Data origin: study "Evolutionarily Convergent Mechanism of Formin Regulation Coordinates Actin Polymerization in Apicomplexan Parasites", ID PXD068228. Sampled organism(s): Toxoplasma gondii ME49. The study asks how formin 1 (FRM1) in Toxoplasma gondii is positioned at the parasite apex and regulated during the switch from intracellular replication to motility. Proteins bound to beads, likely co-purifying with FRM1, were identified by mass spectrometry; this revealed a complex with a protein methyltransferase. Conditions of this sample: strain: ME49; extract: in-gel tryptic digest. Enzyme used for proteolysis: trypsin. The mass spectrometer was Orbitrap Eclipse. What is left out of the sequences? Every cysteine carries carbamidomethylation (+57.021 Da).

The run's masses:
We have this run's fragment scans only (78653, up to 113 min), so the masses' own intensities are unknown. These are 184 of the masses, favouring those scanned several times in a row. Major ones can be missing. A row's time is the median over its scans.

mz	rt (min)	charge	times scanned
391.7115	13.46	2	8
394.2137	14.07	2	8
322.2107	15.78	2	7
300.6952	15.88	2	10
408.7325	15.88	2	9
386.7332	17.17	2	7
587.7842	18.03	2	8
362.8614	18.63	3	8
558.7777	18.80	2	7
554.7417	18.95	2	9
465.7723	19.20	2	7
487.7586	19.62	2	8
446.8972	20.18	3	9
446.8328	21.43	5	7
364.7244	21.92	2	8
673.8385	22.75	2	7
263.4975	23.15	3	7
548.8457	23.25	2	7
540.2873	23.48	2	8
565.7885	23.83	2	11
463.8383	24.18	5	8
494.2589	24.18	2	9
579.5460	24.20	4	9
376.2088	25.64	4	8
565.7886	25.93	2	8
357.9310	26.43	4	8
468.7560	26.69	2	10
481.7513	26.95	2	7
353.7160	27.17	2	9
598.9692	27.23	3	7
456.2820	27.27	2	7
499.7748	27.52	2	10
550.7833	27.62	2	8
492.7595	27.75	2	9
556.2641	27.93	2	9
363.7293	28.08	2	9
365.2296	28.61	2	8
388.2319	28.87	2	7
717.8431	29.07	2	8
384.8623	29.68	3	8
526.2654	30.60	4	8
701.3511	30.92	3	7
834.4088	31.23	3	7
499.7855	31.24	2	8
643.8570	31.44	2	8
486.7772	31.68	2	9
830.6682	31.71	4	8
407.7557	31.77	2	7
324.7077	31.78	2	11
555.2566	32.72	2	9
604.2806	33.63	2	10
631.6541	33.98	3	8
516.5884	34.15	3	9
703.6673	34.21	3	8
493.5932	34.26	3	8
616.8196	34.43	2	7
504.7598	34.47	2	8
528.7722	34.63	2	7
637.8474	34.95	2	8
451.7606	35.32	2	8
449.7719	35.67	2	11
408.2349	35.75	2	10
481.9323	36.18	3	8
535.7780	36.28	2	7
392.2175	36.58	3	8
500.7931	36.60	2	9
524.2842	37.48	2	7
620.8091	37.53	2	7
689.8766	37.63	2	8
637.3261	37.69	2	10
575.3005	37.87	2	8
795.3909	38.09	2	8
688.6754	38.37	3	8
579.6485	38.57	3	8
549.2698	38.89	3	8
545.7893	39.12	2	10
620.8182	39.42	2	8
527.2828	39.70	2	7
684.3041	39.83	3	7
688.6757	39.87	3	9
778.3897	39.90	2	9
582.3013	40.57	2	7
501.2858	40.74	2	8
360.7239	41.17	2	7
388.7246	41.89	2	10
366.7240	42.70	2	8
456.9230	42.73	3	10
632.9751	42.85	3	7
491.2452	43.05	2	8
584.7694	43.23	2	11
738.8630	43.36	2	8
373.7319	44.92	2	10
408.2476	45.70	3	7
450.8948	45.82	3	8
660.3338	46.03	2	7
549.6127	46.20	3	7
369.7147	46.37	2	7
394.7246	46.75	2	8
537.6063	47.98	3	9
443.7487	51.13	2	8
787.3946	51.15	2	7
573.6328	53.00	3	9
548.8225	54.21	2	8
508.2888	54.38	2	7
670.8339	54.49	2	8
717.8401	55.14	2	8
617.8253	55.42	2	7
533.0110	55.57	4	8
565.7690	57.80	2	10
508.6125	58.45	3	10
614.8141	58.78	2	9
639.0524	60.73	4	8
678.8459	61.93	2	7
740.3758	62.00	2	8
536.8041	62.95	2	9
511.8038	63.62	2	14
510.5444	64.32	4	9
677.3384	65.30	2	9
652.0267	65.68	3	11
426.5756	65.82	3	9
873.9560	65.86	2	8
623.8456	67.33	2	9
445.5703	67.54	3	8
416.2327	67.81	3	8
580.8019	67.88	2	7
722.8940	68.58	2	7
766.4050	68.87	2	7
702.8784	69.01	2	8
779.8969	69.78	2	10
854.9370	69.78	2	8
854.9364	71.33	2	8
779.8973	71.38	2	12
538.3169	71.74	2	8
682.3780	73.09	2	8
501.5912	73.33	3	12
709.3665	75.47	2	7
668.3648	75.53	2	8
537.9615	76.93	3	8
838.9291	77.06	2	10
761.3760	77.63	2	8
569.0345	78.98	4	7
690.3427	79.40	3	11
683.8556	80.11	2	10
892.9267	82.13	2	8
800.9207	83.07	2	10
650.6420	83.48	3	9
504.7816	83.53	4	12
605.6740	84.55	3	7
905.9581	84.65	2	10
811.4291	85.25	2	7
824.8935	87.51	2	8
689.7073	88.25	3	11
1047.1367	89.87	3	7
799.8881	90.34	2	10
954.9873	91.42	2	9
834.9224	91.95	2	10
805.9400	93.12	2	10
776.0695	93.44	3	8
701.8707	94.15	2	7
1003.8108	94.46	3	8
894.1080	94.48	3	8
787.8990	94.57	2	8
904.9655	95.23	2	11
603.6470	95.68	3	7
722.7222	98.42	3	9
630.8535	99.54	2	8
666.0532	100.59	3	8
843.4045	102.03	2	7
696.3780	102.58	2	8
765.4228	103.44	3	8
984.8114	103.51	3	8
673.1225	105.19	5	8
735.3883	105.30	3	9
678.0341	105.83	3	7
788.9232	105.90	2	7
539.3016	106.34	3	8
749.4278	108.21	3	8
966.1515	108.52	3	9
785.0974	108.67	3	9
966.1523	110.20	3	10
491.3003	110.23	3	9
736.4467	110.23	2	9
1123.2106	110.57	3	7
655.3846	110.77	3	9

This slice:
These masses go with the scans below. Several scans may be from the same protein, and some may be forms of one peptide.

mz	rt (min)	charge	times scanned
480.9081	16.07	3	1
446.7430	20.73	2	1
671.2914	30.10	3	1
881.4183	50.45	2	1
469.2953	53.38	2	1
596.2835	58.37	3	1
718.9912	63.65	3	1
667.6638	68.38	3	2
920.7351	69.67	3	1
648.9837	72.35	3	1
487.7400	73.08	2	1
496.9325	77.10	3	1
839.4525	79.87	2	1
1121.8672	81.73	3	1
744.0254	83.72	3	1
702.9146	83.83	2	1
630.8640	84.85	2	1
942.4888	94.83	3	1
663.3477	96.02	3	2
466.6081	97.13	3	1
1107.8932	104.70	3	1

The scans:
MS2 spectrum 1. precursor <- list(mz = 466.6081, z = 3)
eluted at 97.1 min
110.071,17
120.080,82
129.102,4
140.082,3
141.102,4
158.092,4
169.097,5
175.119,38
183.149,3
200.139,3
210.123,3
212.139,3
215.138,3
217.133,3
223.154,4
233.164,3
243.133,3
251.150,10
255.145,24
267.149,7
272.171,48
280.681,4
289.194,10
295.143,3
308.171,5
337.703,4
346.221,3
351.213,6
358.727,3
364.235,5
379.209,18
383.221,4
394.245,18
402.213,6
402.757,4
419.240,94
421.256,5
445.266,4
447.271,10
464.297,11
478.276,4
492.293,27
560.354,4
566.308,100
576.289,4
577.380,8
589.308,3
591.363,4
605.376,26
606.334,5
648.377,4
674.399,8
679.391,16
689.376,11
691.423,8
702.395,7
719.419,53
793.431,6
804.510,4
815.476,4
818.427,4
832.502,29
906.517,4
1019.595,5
Sequences that fit:
#1 AGIHLLNLFFPR (99%)
From: Tyrosine kinase-like (TKL) protein (TGME49_301270, A0A125YK18)
Ions assigned: immonium H 110.071 | immonium F 120.080 | y1-NH3 158.092 | y1 175.119 | y3++ 210.123 | internal IH-CO 223.154 | internal IH 251.150 | y2-NH3 255.145 | internal FF-CO 267.149 | y2 272.171 | internal FF 295.143 | internal GIH 308.171 | a4 351.213 | internal IHL 364.235 | b4 379.209 | y3-NH3 402.213 | y3 419.240 | internal GIHL 421.256 | a5 464.297 | internal HLLN 478.276 | b5 492.293 | y4 566.308 | a6 577.380 | b6 605.376 | y5 679.391 | a7 691.423 | b7-NH3 702.395 | b7 719.419 | y6 793.431 | a8 804.510 | b8-NH3 815.476 | b8 832.502 | y7 906.517 | y8 1019.595

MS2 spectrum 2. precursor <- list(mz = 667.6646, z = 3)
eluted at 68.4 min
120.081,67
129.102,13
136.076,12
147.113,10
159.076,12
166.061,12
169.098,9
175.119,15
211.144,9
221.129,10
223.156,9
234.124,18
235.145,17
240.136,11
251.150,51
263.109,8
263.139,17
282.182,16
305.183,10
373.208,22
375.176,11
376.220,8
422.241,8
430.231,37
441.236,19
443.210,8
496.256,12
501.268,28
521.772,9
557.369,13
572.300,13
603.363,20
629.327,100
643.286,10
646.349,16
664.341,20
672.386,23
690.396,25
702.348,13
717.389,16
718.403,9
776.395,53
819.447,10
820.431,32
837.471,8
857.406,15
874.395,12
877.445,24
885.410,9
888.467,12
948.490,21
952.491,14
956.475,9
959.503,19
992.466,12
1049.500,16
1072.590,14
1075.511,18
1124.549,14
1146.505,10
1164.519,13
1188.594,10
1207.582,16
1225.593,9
Sequences that fit:
#1 LHPLAASFDGDTFGAAGPEK (99%)
From: Tyrosine kinase-like (TKL) protein (TGME49_301270, A0A125YK18)
Ions assigned: immonium F 120.081 | y1-H2O 129.102 | y1 147.113 | internal AS 159.076 | internal PL 211.144 | a2 223.156 | b2 251.150 | internal PLA 282.182 | y3 373.208 | y4 430.231 | b10-H2O++ 496.256 | y5 501.268 | y6 572.300 | b6 603.363 | y7 629.327 | b7-H2O 672.386 | b7 690.396 | y8 776.395 | b8-H2O 819.447 | b8 837.471 | y9 877.445 | b9 952.491 | y10 992.466 | y11 1049.500 | b11 1124.549 | y12-H2O 1146.505 | y12 1164.519 | b12-H2O 1207.582 | b12 1225.593

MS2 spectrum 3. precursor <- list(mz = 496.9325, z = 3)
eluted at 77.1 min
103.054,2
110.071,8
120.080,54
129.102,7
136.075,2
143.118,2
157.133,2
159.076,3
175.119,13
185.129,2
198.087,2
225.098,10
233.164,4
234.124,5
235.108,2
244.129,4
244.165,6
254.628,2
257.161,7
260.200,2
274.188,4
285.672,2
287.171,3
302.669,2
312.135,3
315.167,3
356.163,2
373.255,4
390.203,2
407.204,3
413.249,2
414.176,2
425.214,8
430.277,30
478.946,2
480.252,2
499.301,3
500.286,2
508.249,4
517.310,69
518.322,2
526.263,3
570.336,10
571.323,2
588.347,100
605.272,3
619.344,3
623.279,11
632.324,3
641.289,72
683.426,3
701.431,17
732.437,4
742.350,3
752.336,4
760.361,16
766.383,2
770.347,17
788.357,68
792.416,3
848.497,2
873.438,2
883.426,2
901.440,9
Sequences that fit:
#1 HSSLTDFLASGVVR (99%)
From: Tyrosine kinase-like (TKL) protein (TGME49_301270, A0A125YK18)
Ions assigned: immonium H 110.071 | immonium F 120.080 | internal LA-CO 157.133 | internal AS 159.076 | y1 175.119 | internal LA 185.129 | b2 225.098 | internal SGV 244.129 | b5-H2O++ 254.628 | y2-NH3 257.161 | y2 274.188 | y6-H2O++ 285.672 | b3 312.135 | internal ASGV 315.167 | y3 373.255 | b4-H2O 407.204 | y4-NH3 413.249 | b4 425.214 | y4 430.277 | y5-H2O 499.301 | y5-NH3 500.286 | b5-H2O 508.249 | y5 517.310 | b5 526.263 | y6-H2O 570.336 | y6-NH3 571.323 | y6 588.347 | b6-H2O 623.279 | b6 641.289 | y7-H2O 683.426 | y7 701.431 | a7 760.361 | b7-H2O 770.347 | b7 788.357 | y8 848.497 | b8-H2O 883.426 | b8 901.440

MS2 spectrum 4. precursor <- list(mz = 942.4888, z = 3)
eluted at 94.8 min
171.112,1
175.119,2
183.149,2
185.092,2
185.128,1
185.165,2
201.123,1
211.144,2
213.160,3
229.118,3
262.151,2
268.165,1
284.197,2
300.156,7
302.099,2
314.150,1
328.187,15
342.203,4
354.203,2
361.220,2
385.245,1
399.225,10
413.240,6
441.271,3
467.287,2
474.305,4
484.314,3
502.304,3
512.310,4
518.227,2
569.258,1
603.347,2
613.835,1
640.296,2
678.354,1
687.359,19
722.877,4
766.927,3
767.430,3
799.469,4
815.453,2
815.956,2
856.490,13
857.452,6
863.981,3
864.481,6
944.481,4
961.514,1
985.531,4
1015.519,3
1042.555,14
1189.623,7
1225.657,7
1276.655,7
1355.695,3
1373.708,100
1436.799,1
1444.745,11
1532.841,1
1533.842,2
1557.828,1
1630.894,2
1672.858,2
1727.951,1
Sequences that fit:
#1 ADDAPVAPFQSPPPPLPLASPQASGLER (90%)
From: Tyrosine kinase-like (TKL) protein (TGME49_301270, A0A125YK18)
Ions assigned: y1 175.119 | b3 302.099 | b6 569.258 | b7 640.296 | y15++ 766.927 | y15++ iso1 767.430 | y16++ 815.453 | y16++ iso1 815.956 | y8 857.452 | y17++ 863.981 | y9 944.481 | y10 1015.519 | y12 1225.657 | y15 1532.841 | y15 iso1 1533.842
Probable co-eluting peptide: VLDLAPSFGEGPVEIVSR, charge 2, m/z 943.01; its peaks: b2 213.160 | y2 262.151 | b3 328.187 | y3 361.220 | b4 441.271 | y4 474.305 | b5 512.310 | y5 603.347 | y7 799.469 | y8 856.490 | y9 985.531 | y10 1042.555 | y11 1189.623 | y12 1276.655 | y13 1373.708 | y14 1444.745 | y15 1557.828 | y16 1672.858

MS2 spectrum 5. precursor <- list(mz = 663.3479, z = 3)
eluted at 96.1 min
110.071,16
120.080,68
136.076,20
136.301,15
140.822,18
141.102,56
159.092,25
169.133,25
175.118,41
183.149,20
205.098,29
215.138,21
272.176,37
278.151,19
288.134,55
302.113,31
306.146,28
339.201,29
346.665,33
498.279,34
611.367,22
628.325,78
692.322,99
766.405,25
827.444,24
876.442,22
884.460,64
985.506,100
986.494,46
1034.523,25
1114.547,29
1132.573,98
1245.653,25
Sequences that fit:
#1 IWDVQTLFTGSELSVHR (99%)
From: Tyrosine kinase-like (TKL) protein (TGME49_301270, A0A125YK18)
Ions assigned: immonium H 110.071 | immonium F 120.080 | immonium W 159.092 | y1 175.118 | internal TL 215.138 | a2 272.176 | internal FTG-H2O 288.134 | internal WD 302.113 | internal FTG 306.146 | y4 498.279 | y5 611.367 | y7 827.444 | y8 884.460 | y9 985.506 | b8-NH3 986.494 | y10-H2O 1114.547 | y10 1132.573 | y11 1245.653

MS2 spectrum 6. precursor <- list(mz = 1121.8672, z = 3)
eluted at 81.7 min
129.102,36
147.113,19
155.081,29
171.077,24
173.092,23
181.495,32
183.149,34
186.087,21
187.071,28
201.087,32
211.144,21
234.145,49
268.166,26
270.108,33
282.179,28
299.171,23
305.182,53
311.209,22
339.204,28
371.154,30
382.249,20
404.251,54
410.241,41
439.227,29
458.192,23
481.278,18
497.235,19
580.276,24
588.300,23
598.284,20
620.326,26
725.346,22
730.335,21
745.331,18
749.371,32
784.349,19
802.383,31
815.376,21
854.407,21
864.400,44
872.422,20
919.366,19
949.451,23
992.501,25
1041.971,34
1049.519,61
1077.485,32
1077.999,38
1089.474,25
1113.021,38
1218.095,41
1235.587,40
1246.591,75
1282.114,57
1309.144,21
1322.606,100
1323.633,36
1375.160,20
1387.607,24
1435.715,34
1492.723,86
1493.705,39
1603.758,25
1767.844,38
Sequences that fit:
#1 AESTGGLNAAGPLAAGEEFQGLSDAGKDETDVASK (99%)
From: Tyrosine kinase-like (TKL) protein (TGME49_301270, A0A125YK18)
Ions assigned: y1-H2O 129.102 | y1 147.113 | internal GP 155.081 | a2 173.092 | internal PL-CO 183.149 | internal NA 186.087 | internal GE 187.071 | b2 201.087 | internal PL 211.144 | y2 234.145 | internal GPL 268.166 | b3-H2O 270.108 | internal LNA 299.171 | y3 305.182 | internal AGPL 339.204 | b4-H2O 371.154 | y4 404.251 | internal PLAAG 410.241 | b7-H2O 598.284 | y6 620.326 | b8 730.335 | y7 749.371 | b9-NH3 784.349 | y16-NH3++ 802.383 | b10-H2O 854.407 | y8 864.400 | b10 872.422 | y9 992.501 | y20++ 1041.971 | y10 1049.519 | y21++ 1077.485 | y22++ 1113.021 | y24++ 1218.095 | y12 1235.587 | y25++ 1246.591 | y26++ 1282.114 | y13 1322.606 | y14 1435.715 | y15 1492.723 | y16-NH3 1603.758 | y17 1767.844

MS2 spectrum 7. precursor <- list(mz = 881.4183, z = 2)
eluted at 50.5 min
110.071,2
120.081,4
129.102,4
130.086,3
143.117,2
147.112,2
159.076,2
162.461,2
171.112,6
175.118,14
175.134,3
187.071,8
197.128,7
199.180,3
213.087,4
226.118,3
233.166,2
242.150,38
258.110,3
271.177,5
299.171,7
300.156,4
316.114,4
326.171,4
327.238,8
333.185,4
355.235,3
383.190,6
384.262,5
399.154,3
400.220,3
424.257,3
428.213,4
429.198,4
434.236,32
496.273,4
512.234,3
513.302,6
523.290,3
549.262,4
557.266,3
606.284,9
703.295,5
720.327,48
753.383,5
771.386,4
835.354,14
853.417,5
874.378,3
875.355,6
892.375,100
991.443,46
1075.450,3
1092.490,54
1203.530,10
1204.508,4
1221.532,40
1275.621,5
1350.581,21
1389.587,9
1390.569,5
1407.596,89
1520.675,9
Sequences that fit:
#1 AGLLGEETVGDNGDTSAR (99%)
From: Tyrosine kinase-like (TKL) protein (TGME49_301270, A0A125YK18)
Ions assigned: internal GL-CO 143.117 | internal SA 159.076 | internal GL 171.112 | y1 175.118 | internal GE 187.071 | b3 242.150 | internal LGE 300.156 | internal GEE 316.114 | a4 327.238 | y3 333.185 | b4 355.235 | internal LGEE 429.198 | y4 434.236 | b6-H2O 523.290 | y5 549.262 | y6 606.284 | y7-NH3 703.295 | y7 720.327 | b8-H2O 753.383 | b8 771.386 | y8 835.354 | y9-NH3 875.355 | y9 892.375 | y10 991.443 | y11 1092.490 | y12-H2O 1203.530 | y12-NH3 1204.508 | y12 1221.532 | y13 1350.581 | y14-H2O 1389.587 | y14-NH3 1390.569 | y14 1407.596 | y15 1520.675

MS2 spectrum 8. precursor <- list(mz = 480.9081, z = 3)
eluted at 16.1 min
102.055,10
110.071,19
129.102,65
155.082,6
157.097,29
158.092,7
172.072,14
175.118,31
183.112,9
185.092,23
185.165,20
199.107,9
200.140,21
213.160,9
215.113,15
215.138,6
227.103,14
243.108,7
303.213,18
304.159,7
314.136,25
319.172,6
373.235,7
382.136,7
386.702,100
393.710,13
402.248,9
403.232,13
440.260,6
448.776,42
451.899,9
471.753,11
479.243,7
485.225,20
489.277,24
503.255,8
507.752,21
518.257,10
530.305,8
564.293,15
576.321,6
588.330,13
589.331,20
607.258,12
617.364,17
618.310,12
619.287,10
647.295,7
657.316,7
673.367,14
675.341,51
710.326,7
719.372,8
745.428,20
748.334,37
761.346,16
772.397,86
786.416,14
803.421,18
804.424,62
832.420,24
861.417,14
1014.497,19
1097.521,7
Sequences that fit:
#1 SPELGGGAPGEGEKR (99%)
From: Tyrosine kinase-like (TKL) protein (TGME49_301270, A0A125YK18)
Ions assigned: immonium E 102.055 | a2 157.097 | y1-NH3 158.092 | internal GGG 172.072 | y1 175.118 | b2 185.092 | internal GGGA 243.108 | y2 303.213 | b3 314.136 | y7++ 386.702 | y14+++ 451.899 | y10++ 479.243 | y4 489.277 | y11++ 507.752 | y12++ 564.293 | y6 675.341 | y7 772.397 | y11 1014.497

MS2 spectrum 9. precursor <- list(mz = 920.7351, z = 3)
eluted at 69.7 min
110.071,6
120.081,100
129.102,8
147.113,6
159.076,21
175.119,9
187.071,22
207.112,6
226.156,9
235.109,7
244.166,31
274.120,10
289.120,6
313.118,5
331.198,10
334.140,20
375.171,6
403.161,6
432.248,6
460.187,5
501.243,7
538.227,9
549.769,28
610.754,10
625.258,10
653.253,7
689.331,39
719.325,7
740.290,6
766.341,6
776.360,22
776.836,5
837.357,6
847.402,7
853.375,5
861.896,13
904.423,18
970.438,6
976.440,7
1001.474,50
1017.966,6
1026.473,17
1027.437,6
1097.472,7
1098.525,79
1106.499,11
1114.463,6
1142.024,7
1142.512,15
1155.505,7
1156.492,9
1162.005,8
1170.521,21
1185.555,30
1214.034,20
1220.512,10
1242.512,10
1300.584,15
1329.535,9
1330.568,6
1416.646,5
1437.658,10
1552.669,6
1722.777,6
Sequences that fit:
#1 DAFSGACTLDGLDHDSPPGASPCTSPK (99%)
From: Tyrosine kinase-like (TKL) protein (TGME49_301270, A0A125YK18)
Ions assigned: immonium H 110.071 | immonium F 120.081 | y1-H2O 129.102 | y1 147.113 | a2 159.076 | b2 187.071 | internal FS-CO 207.112 | y2-H2O 226.156 | internal FS 235.109 | y2 244.166 | y3 331.198 | b3 334.140 | internal CTL 375.171 | b4-H2O 403.161 | y4 432.248 | b5-H2O 460.187 | y10++ 501.243 | y11++ 549.769 | y6 689.331 | y14++ 719.325 | y7 776.360 | y15++ 776.836 | y8 847.402 | y17-NH3++ 853.375 | y17++ 861.896 | y9 904.423 | y10 1001.474 | y20-NH3++ 1017.966 | y20++ 1026.473 | b21-H2O++ 1027.437 | y21-H2O++ 1097.472 | y11 1098.525 | y21++ 1106.499 | y22++ 1142.024 | y23-NH3++ 1162.005 | y23++ 1170.521 | y12 1185.555 | y24++ 1214.034 | y13 1300.584 | y14 1437.658 | y15 1552.669 | y17 1722.777

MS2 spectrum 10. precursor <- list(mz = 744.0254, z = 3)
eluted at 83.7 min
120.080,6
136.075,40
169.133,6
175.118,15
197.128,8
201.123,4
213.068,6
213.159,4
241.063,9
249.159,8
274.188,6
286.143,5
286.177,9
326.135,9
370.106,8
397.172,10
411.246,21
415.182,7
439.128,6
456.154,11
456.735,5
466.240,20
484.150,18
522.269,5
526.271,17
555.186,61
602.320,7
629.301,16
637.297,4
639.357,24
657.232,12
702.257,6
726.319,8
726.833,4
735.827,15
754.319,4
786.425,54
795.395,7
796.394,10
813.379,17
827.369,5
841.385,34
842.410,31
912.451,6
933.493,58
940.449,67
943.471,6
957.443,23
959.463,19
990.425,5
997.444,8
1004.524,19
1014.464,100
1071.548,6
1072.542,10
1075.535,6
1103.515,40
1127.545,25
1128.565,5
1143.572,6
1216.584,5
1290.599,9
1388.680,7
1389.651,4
Sequences that fit:
#1 LAAEHDGFVYLGDVNYGFSR (99%)
From: Tyrosine kinase-like (TKL) protein (TGME49_301270, A0A125YK18)
Ions assigned: immonium F 120.080 | immonium Y 136.075 | y1 175.118 | y4 466.240 | b5 522.269 | y5 629.301 | b6 637.297 | y6-NH3 726.319 | b8 841.385 | y7 842.410 | a9 912.451 | b9 940.449 | y8 957.443 | y9-NH3 997.444 | y9 1014.464 | b10 1103.515 | y10 1127.545 | b11 1216.584 | y11 1290.599

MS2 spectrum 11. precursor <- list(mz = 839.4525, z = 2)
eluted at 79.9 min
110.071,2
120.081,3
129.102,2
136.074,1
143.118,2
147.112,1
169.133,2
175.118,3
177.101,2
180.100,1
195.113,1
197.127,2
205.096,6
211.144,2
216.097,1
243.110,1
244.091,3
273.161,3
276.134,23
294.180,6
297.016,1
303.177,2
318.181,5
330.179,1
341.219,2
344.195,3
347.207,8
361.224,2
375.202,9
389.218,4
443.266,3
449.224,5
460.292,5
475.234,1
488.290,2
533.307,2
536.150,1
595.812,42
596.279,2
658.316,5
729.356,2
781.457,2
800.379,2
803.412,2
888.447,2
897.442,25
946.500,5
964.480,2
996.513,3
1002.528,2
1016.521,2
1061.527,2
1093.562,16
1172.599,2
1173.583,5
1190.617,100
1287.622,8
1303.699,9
Sequences that fit:
#1 GFAVLPPVPAAPEEQR (99%)
From: Tyrosine kinase-like (TKL) protein (TGME49_301270, A0A125YK18)
Ions assigned: immonium F 120.081 | internal PV-CO 169.133 | y1 175.118 | a2 177.101 | internal PP 195.113 | internal PV 197.127 | b2 205.096 | internal LP 211.144 | b3 276.134 | internal PPV 294.180 | y2 303.177 | internal FAV 318.181 | a4 347.207 | b4 375.202 | y8++ 449.224 | a5 460.292 | b5 488.290 | internal PPVPAA 533.307 | y11++ 595.812 | y5 658.316 | y6 729.356 | b8 781.457 | y8 897.442 | y9 996.513 | y10 1093.562 | y11-H2O 1172.599 | y11-NH3 1173.583 | y11 1190.617 | y12 1303.699

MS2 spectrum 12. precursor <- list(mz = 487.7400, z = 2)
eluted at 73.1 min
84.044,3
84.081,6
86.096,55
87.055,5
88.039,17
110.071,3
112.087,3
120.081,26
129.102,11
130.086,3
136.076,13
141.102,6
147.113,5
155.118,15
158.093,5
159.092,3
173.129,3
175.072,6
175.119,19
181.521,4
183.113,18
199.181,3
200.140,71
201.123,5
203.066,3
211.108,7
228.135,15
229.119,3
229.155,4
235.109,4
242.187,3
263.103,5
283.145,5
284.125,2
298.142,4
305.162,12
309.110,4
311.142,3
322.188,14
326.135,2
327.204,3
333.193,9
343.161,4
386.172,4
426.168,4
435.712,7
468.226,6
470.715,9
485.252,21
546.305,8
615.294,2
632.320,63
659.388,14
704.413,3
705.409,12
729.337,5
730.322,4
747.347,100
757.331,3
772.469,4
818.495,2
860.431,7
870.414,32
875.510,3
Sequences that fit:
#1 NLDFYFR (99%)
From: Tyrosine kinase-like (TKL) protein (TGME49_301270, A0A125YK18)
Ions assigned: immonium L/I 86.096 | a1 87.055 | immonium D 88.039 | immonium R-NH3 112.087 | immonium F 120.081 | immonium Y 136.076 | y1-NH3 158.093 | y1 175.119 | a2 200.140 | internal LD-CO 201.123 | b2-NH3 211.108 | b2 228.135 | internal LD 229.119 | internal DF-CO 235.109 | internal DF 263.103 | internal FY-CO 283.145 | y2-NH3 305.162 | internal FY 311.142 | y2 322.188 | b3-NH3 326.135 | b3 343.161 | internal DFY 426.168 | y3-NH3 468.226 | y3 485.252 | y4-NH3 615.294 | y4 632.320 | y5-H2O 729.337 | y5-NH3 730.322 | y5 747.347 | y6 860.431

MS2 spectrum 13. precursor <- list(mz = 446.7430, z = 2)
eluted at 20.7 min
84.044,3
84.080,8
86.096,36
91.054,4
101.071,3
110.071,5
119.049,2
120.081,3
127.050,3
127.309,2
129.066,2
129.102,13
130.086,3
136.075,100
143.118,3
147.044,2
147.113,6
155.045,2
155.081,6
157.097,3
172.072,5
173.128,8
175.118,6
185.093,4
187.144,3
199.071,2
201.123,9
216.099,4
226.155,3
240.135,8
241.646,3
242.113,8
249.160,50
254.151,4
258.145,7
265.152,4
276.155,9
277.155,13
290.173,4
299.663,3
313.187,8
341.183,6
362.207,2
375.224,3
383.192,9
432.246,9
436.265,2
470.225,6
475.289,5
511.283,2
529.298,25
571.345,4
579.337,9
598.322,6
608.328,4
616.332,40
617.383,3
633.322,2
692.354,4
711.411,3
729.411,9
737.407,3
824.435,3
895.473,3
Sequences that fit:
#1 YLSPGVEK (99%)
From: Tyrosine kinase-like (TKL) protein (TGME49_301270, A0A125YK18)
Ions assigned: immonium E-H2O 84.044 | immonium K-NH3 84.080 | immonium L/I 86.096 | y1-H2O 129.102 | y1-NH3 130.086 | immonium Y 136.075 | y1 147.113 | internal PG 155.081 | internal GV 157.097 | internal LS-CO 173.128 | internal SP 185.093 | internal LS 201.123 | internal SPG 242.113 | a2 249.160 | internal PGV 254.151 | y2-H2O 258.145 | y5++ 265.152 | y2 276.155 | b2 277.155 | y6-H2O++ 299.663 | internal SPGV 341.183 | y3 375.224 | internal PGVE 383.192 | y4 432.246 | y5-H2O 511.283 | y5 529.298 | y6-H2O 598.322 | y6 616.332 | y7-H2O 711.411 | y7 729.411
Probable co-eluting peptide: TNDLASGTPHVAR, charge 3, m/z 446.90; its peaks: y1 175.118 | b2 216.099 | y5 579.337 | y7 737.407 | y8 824.435 | y9 895.473

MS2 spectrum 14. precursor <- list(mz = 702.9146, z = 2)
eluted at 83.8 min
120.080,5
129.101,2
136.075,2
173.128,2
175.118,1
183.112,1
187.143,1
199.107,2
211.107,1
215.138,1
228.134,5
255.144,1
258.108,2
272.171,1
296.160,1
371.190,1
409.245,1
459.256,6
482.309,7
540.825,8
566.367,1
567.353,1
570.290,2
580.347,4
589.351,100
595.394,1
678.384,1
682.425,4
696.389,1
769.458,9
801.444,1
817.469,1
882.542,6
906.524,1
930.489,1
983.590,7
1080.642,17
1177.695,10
Sequences that fit:
#1 LNPPTLSSIPLPR (99%)
From: Tyrosine kinase-like (TKL) protein (TGME49_301270, A0A125YK18)
Ions assigned: y1 175.118 | internal TL-CO 187.143 | internal PT 199.107 | b2-NH3 211.107 | internal TL 215.138 | b2 228.134 | y2-NH3 255.144 | y2 272.171 | internal PPT 296.160 | internal PPTL 409.245 | y4 482.309 | y10++ 540.825 | y11-H2O++ 580.347 | y11++ 589.351 | y5 595.394 | y6 682.425 | y7 769.458 | y8 882.542 | y9 983.590 | y10 1080.642 | y11 1177.695

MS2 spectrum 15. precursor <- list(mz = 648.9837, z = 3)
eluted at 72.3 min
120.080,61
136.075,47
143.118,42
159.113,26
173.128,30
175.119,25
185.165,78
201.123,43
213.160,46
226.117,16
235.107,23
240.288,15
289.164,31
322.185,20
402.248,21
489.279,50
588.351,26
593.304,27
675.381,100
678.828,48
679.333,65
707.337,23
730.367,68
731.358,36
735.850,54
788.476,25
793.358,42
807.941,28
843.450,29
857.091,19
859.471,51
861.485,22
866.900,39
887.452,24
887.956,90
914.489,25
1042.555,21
Sequences that fit:
#1 VLFDGGPGCQAIHAAEFR (99%)
From: Tyrosine kinase-like (TKL) protein (TGME49_301270, A0A125YK18)
Ions assigned: immonium F 120.080 | y1 175.119 | a2 185.165 | b2 213.160 | y3++ 226.117 | y2 322.185 | y5 593.304 | y12++ 678.828 | y12++ iso1 679.333 | y13++ 707.337 | y6 730.367 | y14++ 735.850 | y15++ 793.358 | y7 843.450 | y16++ 866.900 | y8 914.489 | y9 1042.555

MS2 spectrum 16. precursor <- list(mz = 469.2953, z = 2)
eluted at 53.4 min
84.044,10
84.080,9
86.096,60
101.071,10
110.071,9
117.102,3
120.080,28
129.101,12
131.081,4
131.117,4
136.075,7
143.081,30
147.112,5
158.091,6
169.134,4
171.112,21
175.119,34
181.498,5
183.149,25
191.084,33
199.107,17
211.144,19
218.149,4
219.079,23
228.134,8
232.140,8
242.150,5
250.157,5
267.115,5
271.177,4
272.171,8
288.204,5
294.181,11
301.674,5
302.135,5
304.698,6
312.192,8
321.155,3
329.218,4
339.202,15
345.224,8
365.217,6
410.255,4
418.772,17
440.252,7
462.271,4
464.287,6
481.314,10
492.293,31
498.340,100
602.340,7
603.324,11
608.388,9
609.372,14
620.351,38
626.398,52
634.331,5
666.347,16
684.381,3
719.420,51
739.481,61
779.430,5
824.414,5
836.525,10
Sequences that fit:
#1 TPLQPLLR (99%)
From: Tyrosine kinase-like (TKL) protein (TGME49_301270, A0A125YK18)
Ions assigned: immonium Q-NH3 84.044 | immonium L/I 86.096 | immonium Q 101.071 | y1-NH3 158.091 | a2 171.112 | y1 175.119 | internal PL-CO 183.149 | b2 199.107 | internal PL 211.144 | internal LQ 242.150 | y2-NH3 271.177 | y2 288.204 | b3-H2O 294.181 | b3 312.192 | internal PLQ 339.202 | y7-NH3++ 410.255 | y7++ 418.772 | b4 440.252 | y4-NH3 481.314 | y4 498.340 | y5-NH3 609.372 | y5 626.398 | y6 739.481

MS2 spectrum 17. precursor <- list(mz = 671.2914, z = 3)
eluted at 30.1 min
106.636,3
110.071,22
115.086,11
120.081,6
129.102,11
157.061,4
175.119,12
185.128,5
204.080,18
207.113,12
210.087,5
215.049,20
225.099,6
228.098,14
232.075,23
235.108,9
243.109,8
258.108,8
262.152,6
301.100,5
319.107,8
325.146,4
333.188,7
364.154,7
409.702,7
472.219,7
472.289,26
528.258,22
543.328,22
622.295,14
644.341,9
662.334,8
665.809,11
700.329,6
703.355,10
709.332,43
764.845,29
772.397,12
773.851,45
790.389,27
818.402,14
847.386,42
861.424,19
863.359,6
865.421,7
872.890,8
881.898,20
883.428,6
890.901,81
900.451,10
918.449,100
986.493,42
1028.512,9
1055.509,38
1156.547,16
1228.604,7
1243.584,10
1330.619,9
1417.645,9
Sequences that fit:
#1 ACSFESSSTHGASCPLASR (99%)
From: Tyrosine kinase-like (TKL) protein (TGME49_301270, A0A125YK18)
Ions assigned: immonium H 110.071 | immonium F 120.081 | y1 175.119 | internal LA 185.128 | a2 204.080 | internal SF-CO 207.113 | b2 232.075 | internal SF 235.108 | y2 262.152 | b3-H2O 301.100 | b3 319.107 | y3 333.188 | internal SFE 364.154 | y10++ 528.258 | y5 543.328 | y12++ 622.295 | y13++ 665.809 | y14-H2O++ 700.329 | y6 703.355 | y14++ 709.332 | y15-H2O++ 764.845 | y15++ 773.851 | y7 790.389 | y16++ 847.386 | y8 861.424 | y17-H2O++ 881.898 | y17++ 890.901 | y9 918.449 | y10 1055.509 | y11 1156.547 | y12 1243.584 | y13 1330.619 | y14 1417.645

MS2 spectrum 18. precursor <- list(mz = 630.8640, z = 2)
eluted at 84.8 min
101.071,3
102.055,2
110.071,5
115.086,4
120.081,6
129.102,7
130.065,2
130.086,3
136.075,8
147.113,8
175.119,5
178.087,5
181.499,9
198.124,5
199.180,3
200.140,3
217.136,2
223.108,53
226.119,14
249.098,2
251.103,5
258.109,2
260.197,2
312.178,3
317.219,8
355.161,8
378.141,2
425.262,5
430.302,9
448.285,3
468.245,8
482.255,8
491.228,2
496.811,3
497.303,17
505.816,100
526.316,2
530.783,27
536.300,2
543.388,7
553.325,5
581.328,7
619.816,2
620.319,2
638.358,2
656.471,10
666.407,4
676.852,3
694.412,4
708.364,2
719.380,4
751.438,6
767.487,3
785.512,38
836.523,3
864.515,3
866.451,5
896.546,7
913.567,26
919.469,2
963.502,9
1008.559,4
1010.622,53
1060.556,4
Sequences that fit:
#1 SYPQELLLGLK (99%)
From: Tyrosine kinase-like (TKL) protein (TGME49_301270, A0A125YK18)
Ions assigned: immonium Q 101.071 | immonium E 102.055 | y1-H2O 129.102 | y1-NH3 130.086 | immonium Y 136.075 | y1 147.113 | internal PQ-CO 198.124 | a2 223.108 | internal PQ 226.119 | b2 251.103 | internal QE 258.109 | y2 260.197 | y3 317.219 | internal PQE 355.161 | y4 430.302 | y8-H2O++ 448.285 | internal PQEL 468.245 | y9-H2O++ 496.811 | y9-NH3++ 497.303 | y9++ 505.816 | y5 543.388 | internal PQELL 581.328 | y6 656.471 | internal PQELLL 694.412 | y7 785.512 | y8-NH3 896.546 | y8 913.567 | y9 1010.622

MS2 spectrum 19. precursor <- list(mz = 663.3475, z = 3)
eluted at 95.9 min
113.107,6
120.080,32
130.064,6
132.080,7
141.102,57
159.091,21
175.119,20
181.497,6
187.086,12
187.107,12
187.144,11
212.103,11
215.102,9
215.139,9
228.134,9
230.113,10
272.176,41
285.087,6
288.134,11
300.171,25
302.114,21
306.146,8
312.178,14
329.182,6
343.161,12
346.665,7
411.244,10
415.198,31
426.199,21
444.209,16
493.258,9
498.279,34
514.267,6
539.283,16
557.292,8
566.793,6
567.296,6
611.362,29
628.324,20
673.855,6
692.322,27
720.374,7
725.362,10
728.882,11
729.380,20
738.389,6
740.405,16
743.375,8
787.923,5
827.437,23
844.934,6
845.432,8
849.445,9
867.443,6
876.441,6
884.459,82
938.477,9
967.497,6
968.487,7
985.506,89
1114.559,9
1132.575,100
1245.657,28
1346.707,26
Same precursor as scan 5 and at about the same time. Shared peaks include that scan's y1, y4, y5, y7, y8, y9, y10 and y11.
Sequences that fit:
#1 IWDVQTLFTGSELSVHR (99%)
From: Tyrosine kinase-like (TKL) protein (TGME49_301270, A0A125YK18)
Ions assigned: immonium F 120.080 | immonium W 159.091 | y1 175.119 | internal SV 187.107 | internal TL-CO 187.144 | internal QT-H2O 212.103 | internal DV 215.102 | internal TL 215.139 | internal VQ 228.134 | internal QT 230.113 | a2 272.176 | internal FTG-H2O 288.134 | b2 300.171 | internal WD 302.114 | internal FTG 306.146 | y2 312.178 | internal VQT 329.182 | internal DVQ 343.161 | y3 411.244 | b3 415.198 | internal DVQT 444.209 | y9++ 493.258 | y4 498.279 | b4 514.267 | y10++ 566.793 | y10++ iso1 567.296 | y5 611.362 | y12++ 673.855 | b6-H2O 725.362 | y13-H2O++ 728.882 | y13-NH3++ 729.380 | y6 740.405 | b6 743.375 | y7 827.437 | y15++ 844.934 | y15++ iso1 845.432 | y8 884.459 | y9-H2O 967.497 | y9-NH3 968.487 | y9 985.506 | y10-H2O 1114.559 | y10 1132.575 | y11 1245.657 | y12 1346.707

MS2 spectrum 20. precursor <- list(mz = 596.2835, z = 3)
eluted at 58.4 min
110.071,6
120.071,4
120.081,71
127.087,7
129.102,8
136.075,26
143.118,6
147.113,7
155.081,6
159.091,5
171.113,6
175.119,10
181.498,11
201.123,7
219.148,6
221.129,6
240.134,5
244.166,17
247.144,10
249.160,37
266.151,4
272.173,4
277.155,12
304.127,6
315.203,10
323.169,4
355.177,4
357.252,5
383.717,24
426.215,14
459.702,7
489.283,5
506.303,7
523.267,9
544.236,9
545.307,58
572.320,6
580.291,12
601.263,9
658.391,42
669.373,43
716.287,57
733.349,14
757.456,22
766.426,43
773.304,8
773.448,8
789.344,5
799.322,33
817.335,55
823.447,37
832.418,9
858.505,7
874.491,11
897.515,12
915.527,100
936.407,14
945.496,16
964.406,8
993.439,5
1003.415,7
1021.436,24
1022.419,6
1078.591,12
Sequences that fit:
#1 REEEGDTFGPPAWAPK (99%)
From: Tyrosine kinase-like (TKL) protein (TGME49_301270, A0A125YK18)
Ions assigned: immonium F 120.081 | internal GP-CO 127.087 | y1-H2O 129.102 | y1 147.113 | internal GP 155.081 | immonium W 159.091 | y2 244.166 | internal PPA 266.151 | y3 315.203 | internal GPPA 323.169 | internal PAW 355.177 | y7++ 383.717 | internal PAWA 426.215 | internal PPAWA 523.267 | b4 544.236 | y5 572.320 | b5 601.263 | y6 669.373 | b6 716.287 | y7 766.426 | a7 789.344 | b7-H2O 799.322 | b7 817.335 | y8 823.447 | a8 936.407 | b8 964.406 | b9-H2O 1003.415

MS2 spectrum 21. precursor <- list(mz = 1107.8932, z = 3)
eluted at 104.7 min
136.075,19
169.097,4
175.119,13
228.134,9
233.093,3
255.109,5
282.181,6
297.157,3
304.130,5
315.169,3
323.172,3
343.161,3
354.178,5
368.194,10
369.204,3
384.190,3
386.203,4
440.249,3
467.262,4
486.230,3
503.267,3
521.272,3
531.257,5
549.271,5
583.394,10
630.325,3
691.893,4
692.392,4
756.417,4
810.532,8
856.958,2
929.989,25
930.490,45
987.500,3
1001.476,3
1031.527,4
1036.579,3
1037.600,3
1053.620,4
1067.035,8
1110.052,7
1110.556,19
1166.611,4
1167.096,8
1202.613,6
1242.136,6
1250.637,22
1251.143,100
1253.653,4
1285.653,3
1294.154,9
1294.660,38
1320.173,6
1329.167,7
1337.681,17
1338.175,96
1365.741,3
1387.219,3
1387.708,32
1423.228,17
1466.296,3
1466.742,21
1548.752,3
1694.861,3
Sequences that fit:
#1 GGLYSAVSSPALSASDFAEELSENEARPVVLR (90%)
From: Tyrosine kinase-like (TKL) protein (TGME49_301270, A0A125YK18)
Ions assigned: immonium Y 136.075 | y1 175.119 | b3 228.134 | internal PAL 282.181 | internal SSPA 343.161 | internal PALSA 440.249 | a6 521.272 | b6-H2O 531.257 | b6 549.271 | y5 583.394 | b7-H2O 630.325 | y12++ 691.893 | y12++ iso1 692.392 | y13++ 756.417 | y7 810.532 | y16++ 929.989 | y16++ iso1 930.490 | y17++ 987.500 | y9-NH3 1036.579 | y9 1053.620 | y20++ 1110.052 | y20++ iso1 1110.556 | y21++ 1166.611 | y23-NH3++ 1242.136 | y23++ 1250.637 | y24-NH3++ 1285.653 | y24++ 1294.154 | y25-NH3++ 1329.167 | y25++ 1337.681 | y12-NH3 1365.741 | y26++ 1387.219 | y15-NH3 1694.861

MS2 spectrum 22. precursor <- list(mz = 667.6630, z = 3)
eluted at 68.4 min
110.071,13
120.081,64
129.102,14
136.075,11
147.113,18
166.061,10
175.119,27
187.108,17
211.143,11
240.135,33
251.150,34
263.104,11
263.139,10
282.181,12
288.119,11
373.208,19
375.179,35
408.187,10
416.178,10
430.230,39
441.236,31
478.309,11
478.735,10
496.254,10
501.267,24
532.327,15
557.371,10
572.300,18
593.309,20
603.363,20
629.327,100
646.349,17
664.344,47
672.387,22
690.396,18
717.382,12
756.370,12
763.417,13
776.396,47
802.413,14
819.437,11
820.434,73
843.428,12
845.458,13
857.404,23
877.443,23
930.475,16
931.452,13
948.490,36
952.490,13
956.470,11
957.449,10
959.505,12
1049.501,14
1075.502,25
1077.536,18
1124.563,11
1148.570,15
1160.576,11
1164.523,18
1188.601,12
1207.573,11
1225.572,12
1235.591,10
The same precursor as scan 2 and at about the same time. Shared peaks include that scan's y4, y5, y6, y7, y8, y9, y11 and y12.
Sequences that fit:
#1 LHPLAASFDGDTFGAAGPEK (99%)
From: Tyrosine kinase-like (TKL) protein (TGME49_301270, A0A125YK18)
Ions assigned: immonium H 110.071 | immonium F 120.081 | y1-H2O 129.102 | y1 147.113 | y3++ 187.108 | internal PL 211.143 | b2 251.150 | internal FD 263.104 | internal PLA 282.181 | y3 373.208 | y4 430.230 | b10-H2O++ 496.254 | y5 501.267 | b5 532.327 | y6 572.300 | b6 603.363 | y7 629.327 | b7-H2O 672.387 | b7 690.396 | y8 776.396 | y9 877.443 | b9 952.490 | y11 1049.501 | y12 1164.523 | b12-H2O 1207.573

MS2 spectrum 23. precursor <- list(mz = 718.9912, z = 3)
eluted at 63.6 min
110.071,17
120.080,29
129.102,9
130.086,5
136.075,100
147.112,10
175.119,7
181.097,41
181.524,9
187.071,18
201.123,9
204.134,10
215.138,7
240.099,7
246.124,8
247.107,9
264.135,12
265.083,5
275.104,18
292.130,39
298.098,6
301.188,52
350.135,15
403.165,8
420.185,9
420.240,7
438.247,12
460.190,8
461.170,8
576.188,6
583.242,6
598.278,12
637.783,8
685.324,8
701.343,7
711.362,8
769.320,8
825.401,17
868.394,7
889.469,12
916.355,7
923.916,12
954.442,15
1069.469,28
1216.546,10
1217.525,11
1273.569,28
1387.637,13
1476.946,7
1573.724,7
Sequences that fit:
#1 YQQYGELGFDENLCHPGK (99%)
From: Tyrosine kinase-like (TKL) protein (TGME49_301270, A0A125YK18)
Ions assigned: immonium H 110.071 | immonium F 120.080 | y1-H2O 129.102 | y1-NH3 130.086 | immonium Y 136.075 | y1 147.112 | internal GE 187.071 | y2 204.134 | a2 264.135 | b2-NH3 275.104 | b2 292.130 | internal CH 298.098 | y3 301.188 | internal YGE 350.135 | b3-NH3 403.165 | b3 420.185 | y4 438.247 | b4 583.242 | y5 598.278 | y12-NH3++ 685.324 | y6 711.362 | b6 769.320 | y7 825.401 | y15++ 868.394 | y16-NH3++ 923.916 | y8 954.442 | y9 1069.469 | y10 1216.546 | y11 1273.569

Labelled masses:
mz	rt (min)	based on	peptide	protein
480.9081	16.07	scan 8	SPELGGGAPGEGEKR	Tyrosine kinase-like (TKL) protein (A0A125YK18)
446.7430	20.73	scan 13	YLSPGVEK	Tyrosine kinase-like (TKL) protein (A0A125YK18)
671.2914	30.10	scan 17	ACSFESSSTHGASCPLASR	Tyrosine kinase-like (TKL) protein (A0A125YK18)
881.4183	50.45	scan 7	AGLLGEETVGDNGDTSAR	Tyrosine kinase-like (TKL) protein (A0A125YK18)
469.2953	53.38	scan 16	TPLQPLLR	Tyrosine kinase-like (TKL) protein (A0A125YK18)
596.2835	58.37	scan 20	REEEGDTFGPPAWAPK	Tyrosine kinase-like (TKL) protein (A0A125YK18)
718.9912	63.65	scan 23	YQQYGELGFDENLCHPGK	Tyrosine kinase-like (TKL) protein (A0A125YK18)
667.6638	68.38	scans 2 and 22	LHPLAASFDGDTFGAAGPEK	Tyrosine kinase-like (TKL) protein (A0A125YK18)
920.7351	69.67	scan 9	DAFSGACTLDGLDHDSPPGASPCTSPK	Tyrosine kinase-like (TKL) protein (A0A125YK18)
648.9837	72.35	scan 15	VLFDGGPGCQAIHAAEFR	Tyrosine kinase-like (TKL) protein (A0A125YK18)
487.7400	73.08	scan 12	NLDFYFR	Tyrosine kinase-like (TKL) protein (A0A125YK18)
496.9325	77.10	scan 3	HSSLTDFLASGVVR	Tyrosine kinase-like (TKL) protein (A0A125YK18)
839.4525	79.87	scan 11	GFAVLPPVPAAPEEQR	Tyrosine kinase-like (TKL) protein (A0A125YK18)
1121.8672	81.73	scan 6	AESTGGLNAAGPLAAGEEFQGLSDAGKDETDVASK	Tyrosine kinase-like (TKL) protein (A0A125YK18)
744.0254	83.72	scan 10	LAAEHDGFVYLGDVNYGFSR	Tyrosine kinase-like (TKL) protein (A0A125YK18)
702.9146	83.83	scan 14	LNPPTLSSIPLPR	Tyrosine kinase-like (TKL) protein (A0A125YK18)
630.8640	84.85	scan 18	SYPQELLLGLK	Tyrosine kinase-like (TKL) protein (A0A125YK18)
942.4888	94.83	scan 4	ADDAPVAPFQSPPPPLPLASPQASGLER	Tyrosine kinase-like (TKL) protein (A0A125YK18)
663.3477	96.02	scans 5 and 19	IWDVQTLFTGSELSVHR	Tyrosine kinase-like (TKL) protein (A0A125YK18)
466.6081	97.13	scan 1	AGIHLLNLFFPR	Tyrosine kinase-like (TKL) protein (A0A125YK18)
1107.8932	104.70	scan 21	GGLYSAVSSPALSASDFAEELSENEARPVVLR	Tyrosine kinase-like (TKL) protein (A0A125YK18)

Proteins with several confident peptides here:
- Scans 1, 2, 3, 4, 5, 6, 7, 8, 9, 10, 11, 12, 13, 14, 15, 16, 17, 18, 19, 20, 21, 22 and 23: 21 peptides of Tyrosine kinase-like (TKL) protein (TGME49_301270, A0A125YK18). These scans cover residues 1320-1335, 1344-1355, 1364-1382, 1434-1469, 1499-1526, 1542-1568, 1625-1644, 1768-1774, 1803-1837, 1892-1923, 1938-1953, 2021-2039, 2118-2134, 2164-2183, 2205-2237, 2296-2303 and 2317-2343 of its 3569 residues.